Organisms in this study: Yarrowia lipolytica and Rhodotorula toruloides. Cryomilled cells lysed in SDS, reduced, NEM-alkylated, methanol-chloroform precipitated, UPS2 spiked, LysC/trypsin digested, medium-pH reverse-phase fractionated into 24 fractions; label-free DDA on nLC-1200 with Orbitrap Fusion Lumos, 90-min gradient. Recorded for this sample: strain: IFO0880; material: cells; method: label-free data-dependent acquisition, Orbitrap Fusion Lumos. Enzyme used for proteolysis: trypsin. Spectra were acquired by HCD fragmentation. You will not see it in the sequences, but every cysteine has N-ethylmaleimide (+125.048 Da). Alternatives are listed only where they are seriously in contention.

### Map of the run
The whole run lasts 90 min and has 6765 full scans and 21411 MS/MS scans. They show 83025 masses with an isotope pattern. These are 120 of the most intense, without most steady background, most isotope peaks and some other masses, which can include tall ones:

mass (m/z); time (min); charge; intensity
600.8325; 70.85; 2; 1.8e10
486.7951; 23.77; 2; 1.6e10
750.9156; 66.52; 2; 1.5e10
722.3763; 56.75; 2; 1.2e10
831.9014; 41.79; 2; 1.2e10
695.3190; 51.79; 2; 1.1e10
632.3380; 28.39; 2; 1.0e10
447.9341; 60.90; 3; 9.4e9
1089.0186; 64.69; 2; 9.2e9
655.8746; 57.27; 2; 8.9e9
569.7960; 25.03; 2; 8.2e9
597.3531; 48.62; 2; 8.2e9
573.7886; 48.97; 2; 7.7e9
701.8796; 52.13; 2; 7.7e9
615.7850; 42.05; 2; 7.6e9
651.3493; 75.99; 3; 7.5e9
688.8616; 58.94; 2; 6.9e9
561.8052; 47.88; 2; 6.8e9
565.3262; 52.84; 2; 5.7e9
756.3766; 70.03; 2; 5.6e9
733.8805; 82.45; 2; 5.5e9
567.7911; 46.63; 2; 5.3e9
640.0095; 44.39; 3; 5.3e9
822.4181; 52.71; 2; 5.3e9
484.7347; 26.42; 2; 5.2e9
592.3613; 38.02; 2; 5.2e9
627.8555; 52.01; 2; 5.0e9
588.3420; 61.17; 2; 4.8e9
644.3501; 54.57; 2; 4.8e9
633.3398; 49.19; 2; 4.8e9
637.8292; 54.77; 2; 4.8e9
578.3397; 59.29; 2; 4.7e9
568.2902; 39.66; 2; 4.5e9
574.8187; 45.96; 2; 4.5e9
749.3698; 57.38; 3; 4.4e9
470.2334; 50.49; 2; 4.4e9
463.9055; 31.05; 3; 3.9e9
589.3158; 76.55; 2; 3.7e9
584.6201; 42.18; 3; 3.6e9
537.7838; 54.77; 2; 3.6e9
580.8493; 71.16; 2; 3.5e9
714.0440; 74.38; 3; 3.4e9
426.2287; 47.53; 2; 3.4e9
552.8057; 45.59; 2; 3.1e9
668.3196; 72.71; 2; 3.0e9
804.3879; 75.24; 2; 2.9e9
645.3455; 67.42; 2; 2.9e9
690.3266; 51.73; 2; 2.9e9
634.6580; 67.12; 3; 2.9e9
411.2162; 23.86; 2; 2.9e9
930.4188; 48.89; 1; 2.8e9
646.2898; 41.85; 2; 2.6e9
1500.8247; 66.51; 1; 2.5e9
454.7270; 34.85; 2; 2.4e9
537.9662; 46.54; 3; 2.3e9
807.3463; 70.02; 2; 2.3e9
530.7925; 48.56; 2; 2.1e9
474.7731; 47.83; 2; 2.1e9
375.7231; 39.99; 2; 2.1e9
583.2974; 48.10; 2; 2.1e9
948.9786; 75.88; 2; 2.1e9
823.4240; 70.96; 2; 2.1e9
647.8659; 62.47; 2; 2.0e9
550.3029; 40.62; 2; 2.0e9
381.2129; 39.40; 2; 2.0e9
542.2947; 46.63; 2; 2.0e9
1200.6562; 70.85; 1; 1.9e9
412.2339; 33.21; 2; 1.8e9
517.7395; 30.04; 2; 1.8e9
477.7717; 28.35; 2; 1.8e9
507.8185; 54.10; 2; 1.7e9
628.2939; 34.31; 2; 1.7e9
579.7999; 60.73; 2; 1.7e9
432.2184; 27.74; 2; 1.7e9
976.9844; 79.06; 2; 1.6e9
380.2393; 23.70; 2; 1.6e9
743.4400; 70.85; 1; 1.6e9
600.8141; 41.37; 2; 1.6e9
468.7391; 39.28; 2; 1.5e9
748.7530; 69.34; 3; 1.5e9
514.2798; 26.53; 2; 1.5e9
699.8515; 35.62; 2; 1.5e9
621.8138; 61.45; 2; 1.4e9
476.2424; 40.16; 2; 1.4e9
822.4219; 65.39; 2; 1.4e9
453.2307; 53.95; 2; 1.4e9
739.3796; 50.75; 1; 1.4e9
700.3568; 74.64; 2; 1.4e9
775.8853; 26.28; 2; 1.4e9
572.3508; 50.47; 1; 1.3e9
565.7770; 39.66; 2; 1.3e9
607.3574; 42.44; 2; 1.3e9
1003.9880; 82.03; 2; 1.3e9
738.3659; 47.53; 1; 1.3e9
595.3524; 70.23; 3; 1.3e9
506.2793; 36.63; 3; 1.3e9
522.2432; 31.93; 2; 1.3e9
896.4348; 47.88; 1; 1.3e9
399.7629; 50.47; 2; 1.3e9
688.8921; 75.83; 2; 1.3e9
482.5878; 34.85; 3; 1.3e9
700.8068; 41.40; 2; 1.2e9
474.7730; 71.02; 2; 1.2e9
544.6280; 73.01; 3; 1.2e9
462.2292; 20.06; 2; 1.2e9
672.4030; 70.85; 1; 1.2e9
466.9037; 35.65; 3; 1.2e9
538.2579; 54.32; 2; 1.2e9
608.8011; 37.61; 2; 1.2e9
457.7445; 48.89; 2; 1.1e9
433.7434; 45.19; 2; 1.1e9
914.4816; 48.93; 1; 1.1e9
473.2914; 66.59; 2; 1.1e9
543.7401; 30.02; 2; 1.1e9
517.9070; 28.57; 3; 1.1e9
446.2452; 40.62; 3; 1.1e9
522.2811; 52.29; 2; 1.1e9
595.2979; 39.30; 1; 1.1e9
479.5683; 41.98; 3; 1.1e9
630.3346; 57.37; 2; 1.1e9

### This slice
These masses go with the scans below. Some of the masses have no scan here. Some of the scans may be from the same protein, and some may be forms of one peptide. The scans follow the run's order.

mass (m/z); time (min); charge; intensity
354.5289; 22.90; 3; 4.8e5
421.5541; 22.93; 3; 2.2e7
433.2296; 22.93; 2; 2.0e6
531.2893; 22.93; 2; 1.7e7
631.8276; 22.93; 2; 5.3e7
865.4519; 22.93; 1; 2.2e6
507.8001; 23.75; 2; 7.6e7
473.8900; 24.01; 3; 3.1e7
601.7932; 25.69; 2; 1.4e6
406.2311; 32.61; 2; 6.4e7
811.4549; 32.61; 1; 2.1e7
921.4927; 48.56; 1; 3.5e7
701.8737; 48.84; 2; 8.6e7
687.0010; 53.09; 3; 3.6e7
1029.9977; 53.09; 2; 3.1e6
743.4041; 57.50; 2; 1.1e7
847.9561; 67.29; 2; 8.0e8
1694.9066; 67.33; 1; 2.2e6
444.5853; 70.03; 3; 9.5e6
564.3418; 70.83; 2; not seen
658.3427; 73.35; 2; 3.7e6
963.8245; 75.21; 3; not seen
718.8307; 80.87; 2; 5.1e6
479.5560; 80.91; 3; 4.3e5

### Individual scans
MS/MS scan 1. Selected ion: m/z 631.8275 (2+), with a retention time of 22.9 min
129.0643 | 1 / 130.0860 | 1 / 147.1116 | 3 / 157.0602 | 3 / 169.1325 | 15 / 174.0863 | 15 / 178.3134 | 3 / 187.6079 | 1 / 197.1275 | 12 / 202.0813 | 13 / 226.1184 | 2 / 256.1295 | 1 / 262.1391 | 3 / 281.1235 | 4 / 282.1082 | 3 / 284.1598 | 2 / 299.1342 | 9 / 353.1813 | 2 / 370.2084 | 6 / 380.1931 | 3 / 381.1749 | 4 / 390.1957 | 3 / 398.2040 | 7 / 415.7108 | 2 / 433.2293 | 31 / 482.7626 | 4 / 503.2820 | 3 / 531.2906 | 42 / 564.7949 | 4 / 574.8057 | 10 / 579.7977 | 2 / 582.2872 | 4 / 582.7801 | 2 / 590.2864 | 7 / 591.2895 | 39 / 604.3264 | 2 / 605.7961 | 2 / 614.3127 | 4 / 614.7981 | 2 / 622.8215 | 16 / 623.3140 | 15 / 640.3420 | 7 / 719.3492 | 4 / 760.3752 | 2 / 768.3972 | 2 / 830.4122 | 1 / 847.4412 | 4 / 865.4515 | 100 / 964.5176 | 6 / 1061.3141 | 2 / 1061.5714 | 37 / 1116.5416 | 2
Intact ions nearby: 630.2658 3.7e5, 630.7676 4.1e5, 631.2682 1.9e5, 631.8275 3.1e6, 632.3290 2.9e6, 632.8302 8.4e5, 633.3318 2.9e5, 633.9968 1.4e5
Ions assigned:
mz,ion
130.0860,y1-NH3
147.1116,y1
169.1325,int(PV-CO)
174.0863,a2
197.1275,int(PV)
202.0813,b2
226.1184,int(PQ)
262.1391,y2
281.1235,b3-H2O
282.1082,b3-NH3
284.1598,int(SPV)
299.1342,b3
370.2084,a4
380.1931,b4-H2O
381.1749,b4-NH3
390.1957,y3
398.2040,b4
433.2293,y7 2+
482.7626,y8 2+
503.2820,y4
531.2906,y9 2+
574.8057,y10 2+
622.8215,p-H2O 2+
623.3140,b6
640.3420,y5
719.3492,int(PQHLQD)
760.3752,b7
768.3972,y6
847.4412,y7-H2O
865.4515,y7
964.5176,y8
1061.5714,y9
1116.5416,b10
Best match: NSPVPQHLQDK (0.99)
Protein: Actin filament binding protein (AAT19DRAFT_15365, A0A2T0A707)

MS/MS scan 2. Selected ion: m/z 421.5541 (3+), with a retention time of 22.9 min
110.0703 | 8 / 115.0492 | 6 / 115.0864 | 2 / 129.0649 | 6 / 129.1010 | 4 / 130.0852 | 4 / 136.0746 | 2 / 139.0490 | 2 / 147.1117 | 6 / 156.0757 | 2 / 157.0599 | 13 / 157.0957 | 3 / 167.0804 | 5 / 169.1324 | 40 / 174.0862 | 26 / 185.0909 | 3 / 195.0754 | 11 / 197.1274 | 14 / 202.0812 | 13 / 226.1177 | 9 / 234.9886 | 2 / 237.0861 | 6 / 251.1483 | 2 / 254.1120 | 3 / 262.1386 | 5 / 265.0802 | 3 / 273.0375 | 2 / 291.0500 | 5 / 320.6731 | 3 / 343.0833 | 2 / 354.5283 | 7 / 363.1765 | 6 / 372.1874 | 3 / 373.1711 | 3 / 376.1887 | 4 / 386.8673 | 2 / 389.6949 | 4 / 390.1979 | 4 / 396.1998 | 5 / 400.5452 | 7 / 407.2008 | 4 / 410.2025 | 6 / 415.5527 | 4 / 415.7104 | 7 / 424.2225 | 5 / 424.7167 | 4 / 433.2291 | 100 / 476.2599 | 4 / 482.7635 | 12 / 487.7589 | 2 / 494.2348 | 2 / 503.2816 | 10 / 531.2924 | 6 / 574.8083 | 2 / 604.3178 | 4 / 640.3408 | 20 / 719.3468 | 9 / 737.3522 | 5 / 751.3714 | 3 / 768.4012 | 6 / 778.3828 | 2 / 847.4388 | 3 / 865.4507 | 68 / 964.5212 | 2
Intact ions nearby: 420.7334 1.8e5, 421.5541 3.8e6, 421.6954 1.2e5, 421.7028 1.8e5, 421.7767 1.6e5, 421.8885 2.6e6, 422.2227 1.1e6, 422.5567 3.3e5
The same neutral mass as scan 1, in a different charge state and at about the same time. Recurring here: that scan's y5, y6, y7, y7 2+, y8, y8 2+, y9 2+ and y10 2+.
Ions assigned:
mz,ion
110.0703,immonium H
129.1010,y1-H2O
130.0852,y1-NH3
147.1117,y1
157.0957,int(SP-CO)
167.0804,int(SP-H2O)
169.1324,int(PV-CO)
174.0862,a2
185.0909,int(SP)
197.1274,int(PV)
202.0812,b2
226.1177,int(PQ)
251.1483,int(HL)
262.1386,y2
320.6731,y5 2+
354.5283,y9 3+
363.1765,int(PQH)
372.1874,y3-H2O
373.1711,y3-NH3
376.1887,y6-NH3 2+
390.1979,y3
415.5527,p-H2O 3+
424.2225,y7-H2O 2+
424.7167,y7-NH3 2+
433.2291,y7 2+
476.2599,int(PQHL)
482.7635,y8 2+
494.2348,int(HLQD)
503.2816,y4
531.2924,y9 2+
574.8083,y10 2+
604.3178,int(PQHLQ)
640.3408,y5
719.3468,int(PQHLQD)
751.3714,y6-NH3
768.4012,y6
847.4388,y7-H2O
865.4507,y7
964.5212,y8
Best match: NSPVPQHLQDK (0.99)
Protein: Actin filament binding protein (AAT19DRAFT_15365, A0A2T0A707)

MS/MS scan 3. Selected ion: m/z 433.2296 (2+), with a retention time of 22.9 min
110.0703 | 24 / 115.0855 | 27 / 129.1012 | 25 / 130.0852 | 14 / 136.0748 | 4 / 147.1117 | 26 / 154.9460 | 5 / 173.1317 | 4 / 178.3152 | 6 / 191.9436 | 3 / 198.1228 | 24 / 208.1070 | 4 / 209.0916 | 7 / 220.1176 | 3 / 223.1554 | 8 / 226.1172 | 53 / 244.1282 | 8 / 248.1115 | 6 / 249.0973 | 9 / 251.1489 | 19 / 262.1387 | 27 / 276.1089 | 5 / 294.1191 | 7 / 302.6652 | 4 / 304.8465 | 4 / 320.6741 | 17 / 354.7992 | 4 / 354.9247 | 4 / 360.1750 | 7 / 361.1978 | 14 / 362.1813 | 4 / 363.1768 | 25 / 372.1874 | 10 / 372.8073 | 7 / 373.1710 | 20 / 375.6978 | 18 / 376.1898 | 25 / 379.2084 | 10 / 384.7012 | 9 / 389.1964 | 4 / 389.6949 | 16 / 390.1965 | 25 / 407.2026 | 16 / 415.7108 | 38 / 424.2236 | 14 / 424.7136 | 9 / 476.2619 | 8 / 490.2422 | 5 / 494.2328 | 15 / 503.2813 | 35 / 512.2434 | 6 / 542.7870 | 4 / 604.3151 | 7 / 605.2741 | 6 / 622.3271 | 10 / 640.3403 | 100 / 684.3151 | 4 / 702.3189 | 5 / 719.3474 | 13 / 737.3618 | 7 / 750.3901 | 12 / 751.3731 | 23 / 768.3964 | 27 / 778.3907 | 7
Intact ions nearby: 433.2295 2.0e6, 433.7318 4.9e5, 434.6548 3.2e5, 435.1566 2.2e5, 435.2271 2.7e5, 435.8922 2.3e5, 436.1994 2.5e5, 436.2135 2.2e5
Compared with scan 1, the neutral mass is about 397.20 Da lighter. The two peak together, so the shorter may have broken off the longer in the ion source. Shared peaks include scan 1's y1, y2, y3, y4, y5 and y6. Moved by the same mass: scan 1's b6 to 226.1172 (b2 here), b7 to 363.1768 (b3 here), b10 to 719.3474 (b6 here).
Ions assigned:
mz,ion
110.0703,immonium H
129.1012,y1-H2O
130.0852,y1-NH3
147.1117,y1
198.1228,a2
208.1070,b2-H2O
209.0916,b2-NH3
223.1554,int(HL-CO)
226.1172,b2
244.1282,y2-H2O
251.1489,int(HL)
262.1387,y2
302.6652,b5 2+
320.6741,y5 2+
360.1750,b6 2+
363.1768,b3
372.1874,y3-H2O
373.1710,y3-NH3
375.6978,y6-H2O 2+
376.1898,y6-NH3 2+
379.2084,int(QHL)
384.7012,y6 2+
390.1965,y3
424.2236,p-H2O 2+
424.7136,p-NH3 2+
476.2619,b4
494.2328,int(HLQD)
503.2813,y4
604.3151,b5
622.3271,y5-H2O
640.3403,y5
702.3189,b6-NH3
719.3474,b6
750.3901,y6-H2O
751.3731,y6-NH3
768.3964,y6
Best match: PQHLQDK (0.99)
Protein: Actin filament binding protein (AAT19DRAFT_15365, A0A2T0A707)

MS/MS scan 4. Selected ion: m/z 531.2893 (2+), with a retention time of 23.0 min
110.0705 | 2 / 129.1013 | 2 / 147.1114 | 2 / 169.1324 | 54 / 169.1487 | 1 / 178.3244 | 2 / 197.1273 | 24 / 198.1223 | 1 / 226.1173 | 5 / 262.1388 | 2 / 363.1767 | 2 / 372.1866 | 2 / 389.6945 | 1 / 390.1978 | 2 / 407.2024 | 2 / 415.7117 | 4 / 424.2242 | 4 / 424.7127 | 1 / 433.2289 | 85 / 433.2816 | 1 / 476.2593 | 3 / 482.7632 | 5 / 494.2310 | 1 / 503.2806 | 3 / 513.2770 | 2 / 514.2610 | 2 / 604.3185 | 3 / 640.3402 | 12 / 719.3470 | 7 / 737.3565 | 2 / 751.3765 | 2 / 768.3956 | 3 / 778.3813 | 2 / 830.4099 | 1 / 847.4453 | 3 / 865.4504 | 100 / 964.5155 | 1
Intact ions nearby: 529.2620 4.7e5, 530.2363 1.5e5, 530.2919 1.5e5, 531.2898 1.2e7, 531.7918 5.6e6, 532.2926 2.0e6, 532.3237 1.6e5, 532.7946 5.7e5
Compared with scan 3, the neutral mass is about 196.12 Da heavier. The two peak together, so the shorter may have broken off the longer in the ion source. Shared peaks include that scan's y1, y2, y3, y4, y5 and y6. Moved by the same mass, divided by the ion's charge: that scan's y6 2+ to 482.7632 (y8 2+ here).
Ions assigned:
mz,ion
110.0705,immonium H
129.1013,y1-H2O
147.1114,y1
169.1324,a2
197.1273,b2
198.1223,int(PQ-CO)
226.1173,int(PQ)
262.1388,y2
363.1767,int(PQH)
372.1866,y3-H2O
390.1978,y3
424.2242,y7-H2O 2+
424.7127,y7-NH3 2+
433.2289,y7 2+
476.2593,int(PQHL)
482.7632,y8 2+
494.2310,int(HLQD)
503.2806,y4
604.3185,int(PQHLQ)
640.3402,y5
719.3470,int(PQHLQD)
751.3765,y6-NH3
768.3956,y6
847.4453,y7-H2O
865.4504,y7
964.5155,y8
Best match: PVPQHLQDK (0.99)
Protein: Actin filament binding protein (AAT19DRAFT_15365, A0A2T0A707)

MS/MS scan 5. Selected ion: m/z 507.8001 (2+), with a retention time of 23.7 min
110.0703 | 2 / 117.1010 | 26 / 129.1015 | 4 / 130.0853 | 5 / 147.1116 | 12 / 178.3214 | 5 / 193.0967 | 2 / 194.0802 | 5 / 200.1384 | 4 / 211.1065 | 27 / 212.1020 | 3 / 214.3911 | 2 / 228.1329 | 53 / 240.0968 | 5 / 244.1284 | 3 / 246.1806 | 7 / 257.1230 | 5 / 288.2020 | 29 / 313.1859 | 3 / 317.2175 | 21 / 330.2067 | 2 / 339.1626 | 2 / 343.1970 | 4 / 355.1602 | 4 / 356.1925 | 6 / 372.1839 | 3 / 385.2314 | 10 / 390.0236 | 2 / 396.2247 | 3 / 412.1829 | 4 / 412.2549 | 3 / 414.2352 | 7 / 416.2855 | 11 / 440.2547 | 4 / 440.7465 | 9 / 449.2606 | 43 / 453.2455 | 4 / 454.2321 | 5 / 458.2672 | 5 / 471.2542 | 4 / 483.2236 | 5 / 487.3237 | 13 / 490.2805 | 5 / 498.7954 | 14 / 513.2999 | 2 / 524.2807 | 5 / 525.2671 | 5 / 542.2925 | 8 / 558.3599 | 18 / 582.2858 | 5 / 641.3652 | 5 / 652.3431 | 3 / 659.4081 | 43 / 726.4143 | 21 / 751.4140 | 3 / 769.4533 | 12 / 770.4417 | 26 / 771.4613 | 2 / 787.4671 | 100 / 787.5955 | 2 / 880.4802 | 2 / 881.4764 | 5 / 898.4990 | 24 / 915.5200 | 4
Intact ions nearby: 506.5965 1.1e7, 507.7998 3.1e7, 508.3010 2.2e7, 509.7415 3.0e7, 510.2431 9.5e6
Ions assigned:
mz,ion
129.1015,y1-H2O
130.0853,y1-NH3
147.1116,y1
200.1384,a2
211.1065,b2-NH3
228.1329,b2
244.1284,int(TAA)
246.1806,y2
257.1230,int(QQ)
313.1859,int(AAVA)
317.2175,y3
330.2067,y7 2+
339.1626,b3-NH3
343.1970,int(TAAV)
356.1925,b3
372.1839,int(QTAA)
385.2314,y8-H2O 2+
416.2855,y4
449.2606,y9-H2O 2+
458.2672,y9 2+
487.3237,y5
498.7954,p-H2O 2+
558.3599,y6
582.2858,b6-NH3
659.4081,y7
751.4140,b8-H2O
769.4533,y8-H2O
770.4417,y8-NH3
787.4671,y8
898.4990,y9-NH3
915.5200,y9
Best match: VQQTAAVAVK (0.99)
Protein: BY PROTMAP: gi|472585609|gb|EMS23160.1| regulatory protein Ral2 [Rhodosporidium toruloides NP11] gi|647400705|emb|CDR46396.1| RHTO0S12e04038g1_1 [Rhodosporidium toruloides] (FGENESH: predicted gene_14.99, A0A0K3CNW6)

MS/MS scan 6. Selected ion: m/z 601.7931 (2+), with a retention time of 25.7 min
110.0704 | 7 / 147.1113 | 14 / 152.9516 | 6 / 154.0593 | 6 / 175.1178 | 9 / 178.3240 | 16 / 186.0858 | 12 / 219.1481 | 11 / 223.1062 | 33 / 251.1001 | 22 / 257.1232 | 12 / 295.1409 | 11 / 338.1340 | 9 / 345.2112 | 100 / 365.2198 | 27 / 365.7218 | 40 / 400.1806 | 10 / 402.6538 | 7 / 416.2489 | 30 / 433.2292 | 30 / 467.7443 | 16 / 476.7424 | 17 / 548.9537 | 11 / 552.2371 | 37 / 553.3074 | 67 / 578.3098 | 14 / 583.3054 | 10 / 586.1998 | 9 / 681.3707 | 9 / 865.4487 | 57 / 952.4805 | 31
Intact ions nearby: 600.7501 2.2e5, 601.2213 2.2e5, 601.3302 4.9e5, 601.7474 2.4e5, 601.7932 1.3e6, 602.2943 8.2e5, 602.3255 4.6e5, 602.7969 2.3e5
Ions assigned:
mz,ion
175.1178,y1
223.1062,a2
251.1001,b2
338.1340,b3
400.1806,int(SPSQ)
433.2292,y8 2+
467.7443,y9-H2O 2+
476.7424,y9 2+
553.3074,y5
681.3707,y6
865.4487,y8
952.4805,y9
Best match: SYSPSQPPSPR (0.99)
Protein: BY PROTMAP: gi|472585609|gb|EMS23160.1| regulatory protein Ral2 [Rhodosporidium toruloides NP11] gi|647400705|emb|CDR46396.1| RHTO0S12e04038g1_1 [Rhodosporidium toruloides] (FGENESH: predicted gene_14.99, A0A0K3CNW6)

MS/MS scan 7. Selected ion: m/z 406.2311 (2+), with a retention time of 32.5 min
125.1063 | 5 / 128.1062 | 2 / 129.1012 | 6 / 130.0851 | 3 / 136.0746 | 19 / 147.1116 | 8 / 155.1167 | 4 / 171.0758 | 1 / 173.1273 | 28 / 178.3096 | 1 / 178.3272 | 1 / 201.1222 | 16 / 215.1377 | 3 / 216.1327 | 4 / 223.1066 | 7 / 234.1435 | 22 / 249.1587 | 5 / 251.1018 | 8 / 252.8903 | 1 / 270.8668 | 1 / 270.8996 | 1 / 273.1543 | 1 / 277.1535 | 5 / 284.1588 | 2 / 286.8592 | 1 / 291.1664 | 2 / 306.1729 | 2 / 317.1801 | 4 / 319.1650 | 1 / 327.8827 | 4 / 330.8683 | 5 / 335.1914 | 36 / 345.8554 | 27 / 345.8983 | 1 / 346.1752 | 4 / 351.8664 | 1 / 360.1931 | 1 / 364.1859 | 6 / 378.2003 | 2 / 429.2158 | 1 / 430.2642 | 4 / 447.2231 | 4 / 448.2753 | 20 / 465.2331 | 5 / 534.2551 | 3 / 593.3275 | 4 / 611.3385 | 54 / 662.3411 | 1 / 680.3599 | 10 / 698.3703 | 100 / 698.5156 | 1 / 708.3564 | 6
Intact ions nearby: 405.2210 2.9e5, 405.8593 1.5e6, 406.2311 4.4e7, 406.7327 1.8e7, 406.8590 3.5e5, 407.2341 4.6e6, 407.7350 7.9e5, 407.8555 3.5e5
Ions assigned:
mz,ion
129.1012,y1-H2O
130.0851,y1-NH3
136.0746,immonium Y
147.1116,y1
173.1273,a2
201.1222,b2
215.1377,int(LT)
216.1327,y2-H2O
223.1066,int(SY-CO)
234.1435,y2
249.1587,int(YL-CO)
251.1018,int(SY)
277.1535,int(YL)
306.1729,y5 2+
317.1801,y3-H2O
335.1914,y3
346.1752,b3-H2O
360.1931,int(YLT-H2O)
364.1859,b3
378.2003,int(YLT)
430.2642,y4-H2O
448.2753,y4
465.2331,int(SYLT)
593.3275,y5-H2O
611.3385,y5
680.3599,y6-H2O
698.3703,y6
Best match: LSYLTSK (0.99)
Protein: mannose-1-phosphate guanylyltransferase (FGENESH: predicted gene_6.417, A0A061AYE4)

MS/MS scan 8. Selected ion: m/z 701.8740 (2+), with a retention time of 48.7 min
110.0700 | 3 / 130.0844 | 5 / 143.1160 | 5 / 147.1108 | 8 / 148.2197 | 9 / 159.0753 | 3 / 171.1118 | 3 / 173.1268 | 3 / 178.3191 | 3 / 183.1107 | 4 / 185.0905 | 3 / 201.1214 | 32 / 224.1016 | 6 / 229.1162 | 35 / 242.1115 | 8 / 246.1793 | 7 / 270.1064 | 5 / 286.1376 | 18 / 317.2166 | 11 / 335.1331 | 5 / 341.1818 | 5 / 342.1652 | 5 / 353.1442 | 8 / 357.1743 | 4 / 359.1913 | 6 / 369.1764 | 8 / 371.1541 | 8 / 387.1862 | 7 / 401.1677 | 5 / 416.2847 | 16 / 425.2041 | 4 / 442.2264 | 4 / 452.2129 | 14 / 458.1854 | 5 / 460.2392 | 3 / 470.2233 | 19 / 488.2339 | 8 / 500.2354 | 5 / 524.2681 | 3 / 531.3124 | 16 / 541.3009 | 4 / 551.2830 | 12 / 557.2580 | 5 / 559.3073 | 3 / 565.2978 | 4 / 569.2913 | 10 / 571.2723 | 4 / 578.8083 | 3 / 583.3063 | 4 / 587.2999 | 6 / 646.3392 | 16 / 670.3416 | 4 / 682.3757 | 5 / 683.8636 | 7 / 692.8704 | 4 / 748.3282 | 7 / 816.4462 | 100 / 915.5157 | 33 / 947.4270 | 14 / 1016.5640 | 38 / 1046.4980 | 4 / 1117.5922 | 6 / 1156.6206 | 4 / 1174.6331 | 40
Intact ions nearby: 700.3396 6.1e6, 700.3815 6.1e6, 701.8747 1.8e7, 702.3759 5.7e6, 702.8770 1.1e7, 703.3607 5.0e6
Ions assigned:
mz,ion
130.0844,y1-NH3
143.1160,int(LG-CO)
147.1108,y1
159.0753,int(GT)
171.1118,int(LG)
201.1214,a2
229.1162,b2
246.1793,y2
286.1376,b3
317.2166,y3
359.1913,a4
369.1764,b4-H2O
387.1862,b4
401.1677,int(LGDD)
416.2847,y4
460.2392,a5
470.2233,b5-H2O
488.2339,b5
531.3124,y5
559.3073,y11 2+
569.2913,b6-H2O
578.8083,y12-H2O 2+
587.2999,b6
646.3392,y6
682.3757,b7-H2O
692.8704,p-H2O 2+
816.4462,y8
915.5157,y9
1016.5640,y10
1117.5922,y11
1156.6206,y12-H2O
1174.6331,y12
Best match: VEGTTVLGDDVAVK (0.99)
Protein: mannose-1-phosphate guanylyltransferase (FGENESH: predicted gene_6.417, A0A061AYE4)

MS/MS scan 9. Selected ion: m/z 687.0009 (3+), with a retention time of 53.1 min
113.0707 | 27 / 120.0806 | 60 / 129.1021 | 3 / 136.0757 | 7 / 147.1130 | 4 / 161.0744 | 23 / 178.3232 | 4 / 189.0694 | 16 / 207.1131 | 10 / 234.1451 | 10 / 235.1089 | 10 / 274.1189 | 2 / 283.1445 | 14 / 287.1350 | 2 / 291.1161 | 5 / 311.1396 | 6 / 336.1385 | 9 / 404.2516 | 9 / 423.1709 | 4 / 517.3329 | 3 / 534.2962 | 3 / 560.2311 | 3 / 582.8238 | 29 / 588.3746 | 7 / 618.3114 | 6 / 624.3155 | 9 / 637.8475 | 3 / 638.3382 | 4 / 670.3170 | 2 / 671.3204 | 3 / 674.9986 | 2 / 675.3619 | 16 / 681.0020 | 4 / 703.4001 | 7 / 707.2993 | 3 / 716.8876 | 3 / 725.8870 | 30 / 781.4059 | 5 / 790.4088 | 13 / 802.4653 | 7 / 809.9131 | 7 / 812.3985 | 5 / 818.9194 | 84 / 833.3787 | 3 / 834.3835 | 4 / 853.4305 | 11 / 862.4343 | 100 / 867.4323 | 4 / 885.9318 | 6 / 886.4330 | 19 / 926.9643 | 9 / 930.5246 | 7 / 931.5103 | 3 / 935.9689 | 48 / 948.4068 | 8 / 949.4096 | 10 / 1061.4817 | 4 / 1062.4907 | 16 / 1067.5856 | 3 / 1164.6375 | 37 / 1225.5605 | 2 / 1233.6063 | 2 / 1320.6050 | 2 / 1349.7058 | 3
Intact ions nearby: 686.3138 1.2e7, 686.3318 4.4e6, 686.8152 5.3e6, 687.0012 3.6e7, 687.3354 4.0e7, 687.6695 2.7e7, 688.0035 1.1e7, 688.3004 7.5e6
Ions assigned:
mz,ion
120.0806,immonium F
129.1021,y1-H2O
147.1130,y1
161.0744,a2
189.0694,b2
207.1131,int(FS-CO)
234.1451,y2
235.1089,int(FS)
287.1350,int(TGQ)
336.1385,b3
404.2516,y4
423.1709,b4
517.3329,y5
534.2962,y10 2+
582.8238,y11 2+
588.3746,y6
624.3155,y18 3+
637.8475,y12-H2O 2+
638.3382,y12-NH3 2+
675.3619,y13 2+
681.0020,p-H2O 3+
703.4001,y7
716.8876,y14-H2O 2+
725.8870,y14 2+
781.4059,y15-H2O 2+
790.4088,y15 2+
802.4653,y8
809.9131,y16-H2O 2+
818.9194,y16 2+
853.4305,y17-H2O 2+
862.4343,y17 2+
926.9643,y18-H2O 2+
930.5246,y9
935.9689,y18 2+
1067.5856,y10
1164.6375,y11
Best match: GMFSGETGQPHQVDAIGLSK (0.99)
Protein: BY PROTMAP: gi|472582552|gb|EMS20230.1| fungal protein [Rhodosporidium toruloides NP11] gi|647399128|emb|CDR43614.1| RHTO0S08e03510g1_1 [Rhodosporidium toruloides] (FGENESH: predicted gene_5.402, A0A0K3CIF0)

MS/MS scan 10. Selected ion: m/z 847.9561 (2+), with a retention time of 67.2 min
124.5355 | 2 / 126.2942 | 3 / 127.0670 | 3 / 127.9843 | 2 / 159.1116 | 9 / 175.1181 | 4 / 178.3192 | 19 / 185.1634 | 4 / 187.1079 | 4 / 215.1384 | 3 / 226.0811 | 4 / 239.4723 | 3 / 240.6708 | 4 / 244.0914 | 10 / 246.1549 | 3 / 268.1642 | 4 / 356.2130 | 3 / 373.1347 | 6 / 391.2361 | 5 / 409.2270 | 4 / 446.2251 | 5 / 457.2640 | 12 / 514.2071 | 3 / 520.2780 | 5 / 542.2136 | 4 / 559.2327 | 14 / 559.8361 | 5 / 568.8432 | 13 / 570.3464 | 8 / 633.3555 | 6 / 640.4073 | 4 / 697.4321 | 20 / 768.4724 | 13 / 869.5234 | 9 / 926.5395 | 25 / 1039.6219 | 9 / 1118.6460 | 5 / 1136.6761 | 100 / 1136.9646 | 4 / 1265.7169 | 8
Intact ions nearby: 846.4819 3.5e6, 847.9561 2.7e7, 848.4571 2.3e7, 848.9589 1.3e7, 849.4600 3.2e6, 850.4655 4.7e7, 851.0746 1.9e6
Ions assigned:
mz,ion
159.1116,a2
175.1181,y1
187.1079,b2
226.0811,int(EN-H2O)
244.0914,int(EN)
246.1549,y2
268.1642,int(PLG)
373.1347,int(ENE)
542.2136,b5-NH3
559.2327,b5
559.8361,y12-H2O 2+
568.8432,y12 2+
633.3555,y13 2+
640.4073,y6
697.4321,y7
768.4724,y8
869.5234,y9
926.5395,y10
1039.6219,y11
1136.6761,y12
1265.7169,y13
Best match: SVENEPLGTAGPLALAR (0.99)
Protein: mannose-1-phosphate guanylyltransferase (FGENESH: predicted gene_6.417, A0A061AYE4)

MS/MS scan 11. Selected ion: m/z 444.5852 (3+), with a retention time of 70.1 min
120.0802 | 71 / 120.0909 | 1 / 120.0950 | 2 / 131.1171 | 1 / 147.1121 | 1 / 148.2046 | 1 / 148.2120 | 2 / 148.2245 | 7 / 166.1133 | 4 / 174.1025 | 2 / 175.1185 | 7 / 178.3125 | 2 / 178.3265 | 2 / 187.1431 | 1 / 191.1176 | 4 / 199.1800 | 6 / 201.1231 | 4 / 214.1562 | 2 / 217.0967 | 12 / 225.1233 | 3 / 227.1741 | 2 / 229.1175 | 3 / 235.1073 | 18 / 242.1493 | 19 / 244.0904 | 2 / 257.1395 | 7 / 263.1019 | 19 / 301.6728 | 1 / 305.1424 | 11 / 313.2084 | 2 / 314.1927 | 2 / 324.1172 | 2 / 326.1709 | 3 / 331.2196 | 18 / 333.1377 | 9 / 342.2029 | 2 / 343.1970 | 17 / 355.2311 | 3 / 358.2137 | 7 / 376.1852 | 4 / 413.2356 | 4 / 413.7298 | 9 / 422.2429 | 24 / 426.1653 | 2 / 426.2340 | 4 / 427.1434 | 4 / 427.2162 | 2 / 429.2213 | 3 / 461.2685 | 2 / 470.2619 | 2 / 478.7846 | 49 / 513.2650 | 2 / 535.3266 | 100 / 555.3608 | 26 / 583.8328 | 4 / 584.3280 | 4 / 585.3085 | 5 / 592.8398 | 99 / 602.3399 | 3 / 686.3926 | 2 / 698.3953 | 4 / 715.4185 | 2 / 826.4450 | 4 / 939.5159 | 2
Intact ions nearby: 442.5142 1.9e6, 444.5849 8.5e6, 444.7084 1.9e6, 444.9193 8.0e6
Ions assigned:
mz,ion
120.0802,immonium F
166.1133,y2 2+
175.1185,y1
199.1800,int(LL-CO)
201.1231,int(DL-CO)
214.1562,int(LQ-CO)
227.1741,int(LL)
229.1175,int(DL)
235.1073,a2
242.1493,int(LQ)
263.1019,b2
301.6728,y5 2+
313.2084,y2-H2O
314.1927,y2-NH3
331.2196,y2
342.2029,int(DLL)
355.2311,int(LLQ)
358.2137,y6 2+
376.1852,b3
413.2356,y7-H2O 2+
413.7298,y7-NH3 2+
422.2429,y7 2+
429.2213,y3-NH3
470.2619,int(DLLQ)
478.7846,y8 2+
535.3266,y9 2+
583.8328,y10-H2O 2+
584.3280,y5-H2O
585.3085,y5-NH3
592.8398,y10 2+
602.3399,y5
698.3953,y6-NH3
715.4185,y6
826.4450,y7-NH3
Best match: FDLLQLGVDRR (0.99)
Protein: Actin filament binding protein (AAT19DRAFT_15365, A0A2T0A707)

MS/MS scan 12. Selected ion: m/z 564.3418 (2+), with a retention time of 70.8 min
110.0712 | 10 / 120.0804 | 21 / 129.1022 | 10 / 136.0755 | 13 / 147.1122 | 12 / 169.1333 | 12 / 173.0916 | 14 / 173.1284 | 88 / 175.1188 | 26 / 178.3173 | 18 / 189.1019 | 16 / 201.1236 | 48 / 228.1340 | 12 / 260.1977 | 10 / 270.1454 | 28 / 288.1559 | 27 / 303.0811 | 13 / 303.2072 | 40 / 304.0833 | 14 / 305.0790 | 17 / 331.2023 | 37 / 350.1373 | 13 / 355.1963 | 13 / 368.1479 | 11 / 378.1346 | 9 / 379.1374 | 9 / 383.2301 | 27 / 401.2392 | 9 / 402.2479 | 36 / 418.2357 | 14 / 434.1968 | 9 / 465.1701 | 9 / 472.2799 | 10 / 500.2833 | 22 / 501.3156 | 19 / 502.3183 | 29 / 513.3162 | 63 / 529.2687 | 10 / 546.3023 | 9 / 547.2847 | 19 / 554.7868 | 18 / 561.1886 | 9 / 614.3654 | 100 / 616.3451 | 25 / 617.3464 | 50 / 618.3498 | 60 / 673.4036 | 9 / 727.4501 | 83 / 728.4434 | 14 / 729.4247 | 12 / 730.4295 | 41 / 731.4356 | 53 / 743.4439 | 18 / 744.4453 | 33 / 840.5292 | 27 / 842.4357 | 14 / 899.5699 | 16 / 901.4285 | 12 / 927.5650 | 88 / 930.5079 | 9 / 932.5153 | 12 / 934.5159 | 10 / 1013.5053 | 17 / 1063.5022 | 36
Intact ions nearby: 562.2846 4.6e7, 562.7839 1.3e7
Ions assigned:
mz,ion
173.1284,a2
175.1188,y1
201.1236,b2
270.1454,b3-H2O
288.1559,b3
383.2301,b4-H2O
401.2392,b4
513.3162,y4
614.3654,y5
727.4501,y6
840.5292,y7
927.5650,y8
Best match: SLSLLTPLQR (0.99)
Protein: BY PROTMAP: gi|472585609|gb|EMS23160.1| regulatory protein Ral2 [Rhodosporidium toruloides NP11] gi|647400705|emb|CDR46396.1| RHTO0S12e04038g1_1 [Rhodosporidium toruloides] (FGENESH: predicted gene_14.99, A0A0K3CNW6)

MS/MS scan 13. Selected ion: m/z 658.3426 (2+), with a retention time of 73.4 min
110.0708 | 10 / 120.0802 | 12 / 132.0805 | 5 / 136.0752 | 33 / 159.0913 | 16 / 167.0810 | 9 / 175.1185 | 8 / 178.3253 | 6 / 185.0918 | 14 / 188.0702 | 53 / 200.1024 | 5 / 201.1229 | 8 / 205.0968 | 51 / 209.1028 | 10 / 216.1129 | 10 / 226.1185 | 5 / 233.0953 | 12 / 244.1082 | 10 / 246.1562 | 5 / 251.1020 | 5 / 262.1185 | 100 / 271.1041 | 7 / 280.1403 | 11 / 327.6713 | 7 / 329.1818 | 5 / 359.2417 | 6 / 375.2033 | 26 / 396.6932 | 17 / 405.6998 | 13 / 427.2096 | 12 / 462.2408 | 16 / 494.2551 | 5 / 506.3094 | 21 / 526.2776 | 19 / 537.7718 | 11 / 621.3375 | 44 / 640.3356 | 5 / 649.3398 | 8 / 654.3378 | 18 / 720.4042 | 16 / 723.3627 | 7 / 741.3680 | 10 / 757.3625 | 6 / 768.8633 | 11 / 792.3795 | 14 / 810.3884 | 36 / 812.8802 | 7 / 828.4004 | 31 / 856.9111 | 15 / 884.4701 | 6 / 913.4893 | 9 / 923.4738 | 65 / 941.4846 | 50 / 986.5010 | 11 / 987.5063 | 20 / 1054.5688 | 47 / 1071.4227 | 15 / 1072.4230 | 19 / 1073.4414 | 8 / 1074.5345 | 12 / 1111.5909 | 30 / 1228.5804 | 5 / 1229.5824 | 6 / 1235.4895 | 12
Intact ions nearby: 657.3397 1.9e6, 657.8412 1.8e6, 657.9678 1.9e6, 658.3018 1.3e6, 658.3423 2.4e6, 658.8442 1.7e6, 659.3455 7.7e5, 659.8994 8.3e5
Ions assigned:
mz,ion
110.0708,immonium H
120.0802,immonium F
159.0913,immonium W
201.1229,int(SI)
205.0968,y1
209.1028,b2
244.1082,y2-H2O
262.1185,y2
280.1403,b3
327.6713,b6 2+
375.2033,y3
405.6998,b8-H2O 2+
427.2096,b4
462.2408,b9-H2O 2+
526.2776,b5
649.3398,p-H2O 2+
654.3378,b6
723.3627,b7-H2O
741.3680,b7
810.3884,b8-H2O
828.4004,b8
913.4893,a9
923.4738,b9-H2O
941.4846,b9
1054.5688,b10
1111.5909,b11
Best match: AHAFVQSSIIGW (0.99)
Protein: mannose-1-phosphate guanylyltransferase (FGENESH: predicted gene_6.417, A0A061AYE4)

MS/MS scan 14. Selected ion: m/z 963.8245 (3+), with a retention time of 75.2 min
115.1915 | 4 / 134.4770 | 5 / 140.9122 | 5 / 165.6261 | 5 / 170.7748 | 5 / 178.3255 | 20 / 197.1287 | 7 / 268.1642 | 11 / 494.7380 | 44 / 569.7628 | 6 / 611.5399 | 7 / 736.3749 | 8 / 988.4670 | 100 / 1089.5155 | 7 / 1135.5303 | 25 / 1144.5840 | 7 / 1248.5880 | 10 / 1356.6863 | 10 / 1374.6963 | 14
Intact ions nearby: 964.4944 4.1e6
Ions assigned:
mz,ion
197.1287,int(PV)
268.1642,int(PVA)
494.7380,y10 2+
736.3749,b14 2+
988.4670,y10
1135.5303,y11
1144.5840,b11
1356.6863,b13-H2O
1374.6963,b13
Best match: YAHLSVVSTVSTEPVALFPPSSSSPSSR (0.60)
Protein: BY PROTMAP: gi|472585609|gb|EMS23160.1| regulatory protein Ral2 [Rhodosporidium toruloides NP11] gi|647400705|emb|CDR46396.1| RHTO0S12e04038g1_1 [Rhodosporidium toruloides] (FGENESH: predicted gene_14.99, A0A0K3CNW6), if the peptide is right

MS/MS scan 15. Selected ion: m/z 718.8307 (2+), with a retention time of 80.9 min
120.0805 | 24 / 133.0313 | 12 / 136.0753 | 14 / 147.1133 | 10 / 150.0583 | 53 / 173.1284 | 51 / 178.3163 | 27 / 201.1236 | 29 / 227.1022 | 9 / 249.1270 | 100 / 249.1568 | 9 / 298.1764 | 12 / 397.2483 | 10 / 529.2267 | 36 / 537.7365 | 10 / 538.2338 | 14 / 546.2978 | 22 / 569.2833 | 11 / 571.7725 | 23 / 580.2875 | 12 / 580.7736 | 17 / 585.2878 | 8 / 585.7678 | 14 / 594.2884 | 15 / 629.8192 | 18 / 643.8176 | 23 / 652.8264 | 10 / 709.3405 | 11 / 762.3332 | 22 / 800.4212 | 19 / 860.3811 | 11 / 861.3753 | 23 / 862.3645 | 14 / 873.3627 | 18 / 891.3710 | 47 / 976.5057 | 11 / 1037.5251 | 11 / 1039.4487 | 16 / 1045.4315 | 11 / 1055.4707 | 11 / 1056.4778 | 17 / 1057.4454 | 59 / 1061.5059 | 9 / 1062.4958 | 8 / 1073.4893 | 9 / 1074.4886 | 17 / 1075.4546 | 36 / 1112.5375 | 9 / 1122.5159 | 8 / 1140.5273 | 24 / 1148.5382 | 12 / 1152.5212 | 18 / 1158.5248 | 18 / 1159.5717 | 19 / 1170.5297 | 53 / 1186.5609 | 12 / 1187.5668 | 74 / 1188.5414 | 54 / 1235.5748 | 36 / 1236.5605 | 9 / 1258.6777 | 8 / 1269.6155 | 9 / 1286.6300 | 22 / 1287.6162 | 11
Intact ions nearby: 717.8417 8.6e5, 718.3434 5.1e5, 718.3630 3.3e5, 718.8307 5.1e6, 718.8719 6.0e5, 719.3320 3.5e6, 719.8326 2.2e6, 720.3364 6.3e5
Ions assigned:
mz,ion
136.0753,immonium Y
150.0583,y1
173.1284,a2
201.1236,b2
249.1270,y2
298.1764,int(PSI)
397.2483,int(PSIV)
546.2978,y5
862.3645,y7
873.3627,b8-H2O
891.3710,b8
1057.4454,b10-H2O
1062.4958,y9
1075.4546,b10
1170.5297,b11-H2O
1188.5414,b11
1236.5605,y11
1269.6155,b12-H2O
1287.6162,b12
Best match: SLSSSIYEPSIVM with an aluminium ion in place of three protons (+23.958 Da); the site is not settled (0.90)
Protein: mannose-1-phosphate guanylyltransferase (FGENESH: predicted gene_6.417, A0A061AYE4)

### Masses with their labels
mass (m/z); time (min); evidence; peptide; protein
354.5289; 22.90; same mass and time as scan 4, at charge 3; PVPQHLQDK; Actin filament binding protein (A0A2T0A707)
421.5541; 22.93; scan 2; NSPVPQHLQDK; Actin filament binding protein (A0A2T0A707)
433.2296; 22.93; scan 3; PQHLQDK; Actin filament binding protein (A0A2T0A707)
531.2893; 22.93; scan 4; PVPQHLQDK; Actin filament binding protein (A0A2T0A707)
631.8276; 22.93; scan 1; NSPVPQHLQDK; Actin filament binding protein (A0A2T0A707)
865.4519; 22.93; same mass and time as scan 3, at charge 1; PQHLQDK; Actin filament binding protein (A0A2T0A707)
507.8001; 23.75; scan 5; VQQTAAVAVK; BY PROTMAP: gi|472585609|gb|EMS23160.1| regulatory protein Ral2 [Rhodosporidium toruloides NP11] gi|647400705|emb|CDR46396.1| RHTO0S12e04038g1_1 [Rhodosporidium toruloides] (A0A0K3CNW6)
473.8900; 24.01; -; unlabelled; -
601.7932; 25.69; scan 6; SYSPSQPPSPR; BY PROTMAP: gi|472585609|gb|EMS23160.1| regulatory protein Ral2 [Rhodosporidium toruloides NP11] gi|647400705|emb|CDR46396.1| RHTO0S12e04038g1_1 [Rhodosporidium toruloides] (A0A0K3CNW6)
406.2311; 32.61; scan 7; LSYLTSK; mannose-1-phosphate guanylyltransferase (A0A061AYE4)
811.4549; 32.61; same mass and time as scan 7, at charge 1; LSYLTSK; mannose-1-phosphate guanylyltransferase (A0A061AYE4)
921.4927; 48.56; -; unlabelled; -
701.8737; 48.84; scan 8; VEGTTVLGDDVAVK; mannose-1-phosphate guanylyltransferase (A0A061AYE4)
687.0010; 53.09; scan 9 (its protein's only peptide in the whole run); GMFSGETGQPHQVDAIGLSK; BY PROTMAP: gi|472582552|gb|EMS20230.1| fungal protein [Rhodosporidium toruloides NP11] gi|647399128|emb|CDR43614.1| RHTO0S08e03510g1_1 [Rhodosporidium toruloides] (A0A0K3CIF0) (rests on one peptide)
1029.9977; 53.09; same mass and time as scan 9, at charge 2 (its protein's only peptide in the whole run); GMFSGETGQPHQVDAIGLSK; BY PROTMAP: gi|472582552|gb|EMS20230.1| fungal protein [Rhodosporidium toruloides NP11] gi|647399128|emb|CDR43614.1| RHTO0S08e03510g1_1 [Rhodosporidium toruloides] (A0A0K3CIF0) (rests on one peptide)
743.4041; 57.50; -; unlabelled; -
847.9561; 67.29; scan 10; SVENEPLGTAGPLALAR; mannose-1-phosphate guanylyltransferase (A0A061AYE4)
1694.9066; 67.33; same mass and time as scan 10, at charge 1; SVENEPLGTAGPLALAR; mannose-1-phosphate guanylyltransferase (A0A061AYE4)
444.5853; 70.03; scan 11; FDLLQLGVDRR; Actin filament binding protein (A0A2T0A707)
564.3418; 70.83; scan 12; SLSLLTPLQR; BY PROTMAP: gi|472585609|gb|EMS23160.1| regulatory protein Ral2 [Rhodosporidium toruloides NP11] gi|647400705|emb|CDR46396.1| RHTO0S12e04038g1_1 [Rhodosporidium toruloides] (A0A0K3CNW6)
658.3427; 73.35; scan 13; AHAFVQSSIIGW; mannose-1-phosphate guanylyltransferase (A0A061AYE4)
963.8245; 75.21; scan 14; YAHLSVVSTVSTEPVALFPPSSSSPSSR (uncertain); BY PROTMAP: gi|472585609|gb|EMS23160.1| regulatory protein Ral2 [Rhodosporidium toruloides NP11] gi|647400705|emb|CDR46396.1| RHTO0S12e04038g1_1 [Rhodosporidium toruloides] (A0A0K3CNW6), if the peptide is right
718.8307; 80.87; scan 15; SLSSSIYEPSIVM with an aluminium ion in place of three protons (+23.958 Da); the site is not settled; mannose-1-phosphate guanylyltransferase (A0A061AYE4)
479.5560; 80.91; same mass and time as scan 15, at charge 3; SLSSSIYEPSIVM + an aluminium ion in place of three protons (+23.958 Da) (site open); mannose-1-phosphate guanylyltransferase (A0A061AYE4)

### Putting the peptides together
- Scans 1, 2, 3, 4 and 11: 4 peptides of Actin filament binding protein (AAT19DRAFT_15365, A0A2T0A707). These scans cover residues 99-109 and 427-437 of its 472 residues.
- Scans 5, 6 and 12: 3 peptides of BY PROTMAP: gi|472585609|gb|EMS23160.1| regulatory protein Ral2 [Rhodosporidium toruloides NP11] gi|647400705|emb|CDR46396.1| RHTO0S12e04038g1_1 [Rhodosporidium toruloides] (FGENESH: predicted gene_14.99, A0A0K3CNW6). These scans cover residues 553-562, 796-806 and 932-941 of its 1018 residues. Scan 14 may belong here too.
- Scans 7, 8, 10, 13 and 15: 5 peptides of mannose-1-phosphate guanylyltransferase (FGENESH: predicted gene_6.417, A0A061AYE4). These scans cover residues 82-98, 237-243, 307-318, 328-341 and 356-368 of its 368 residues.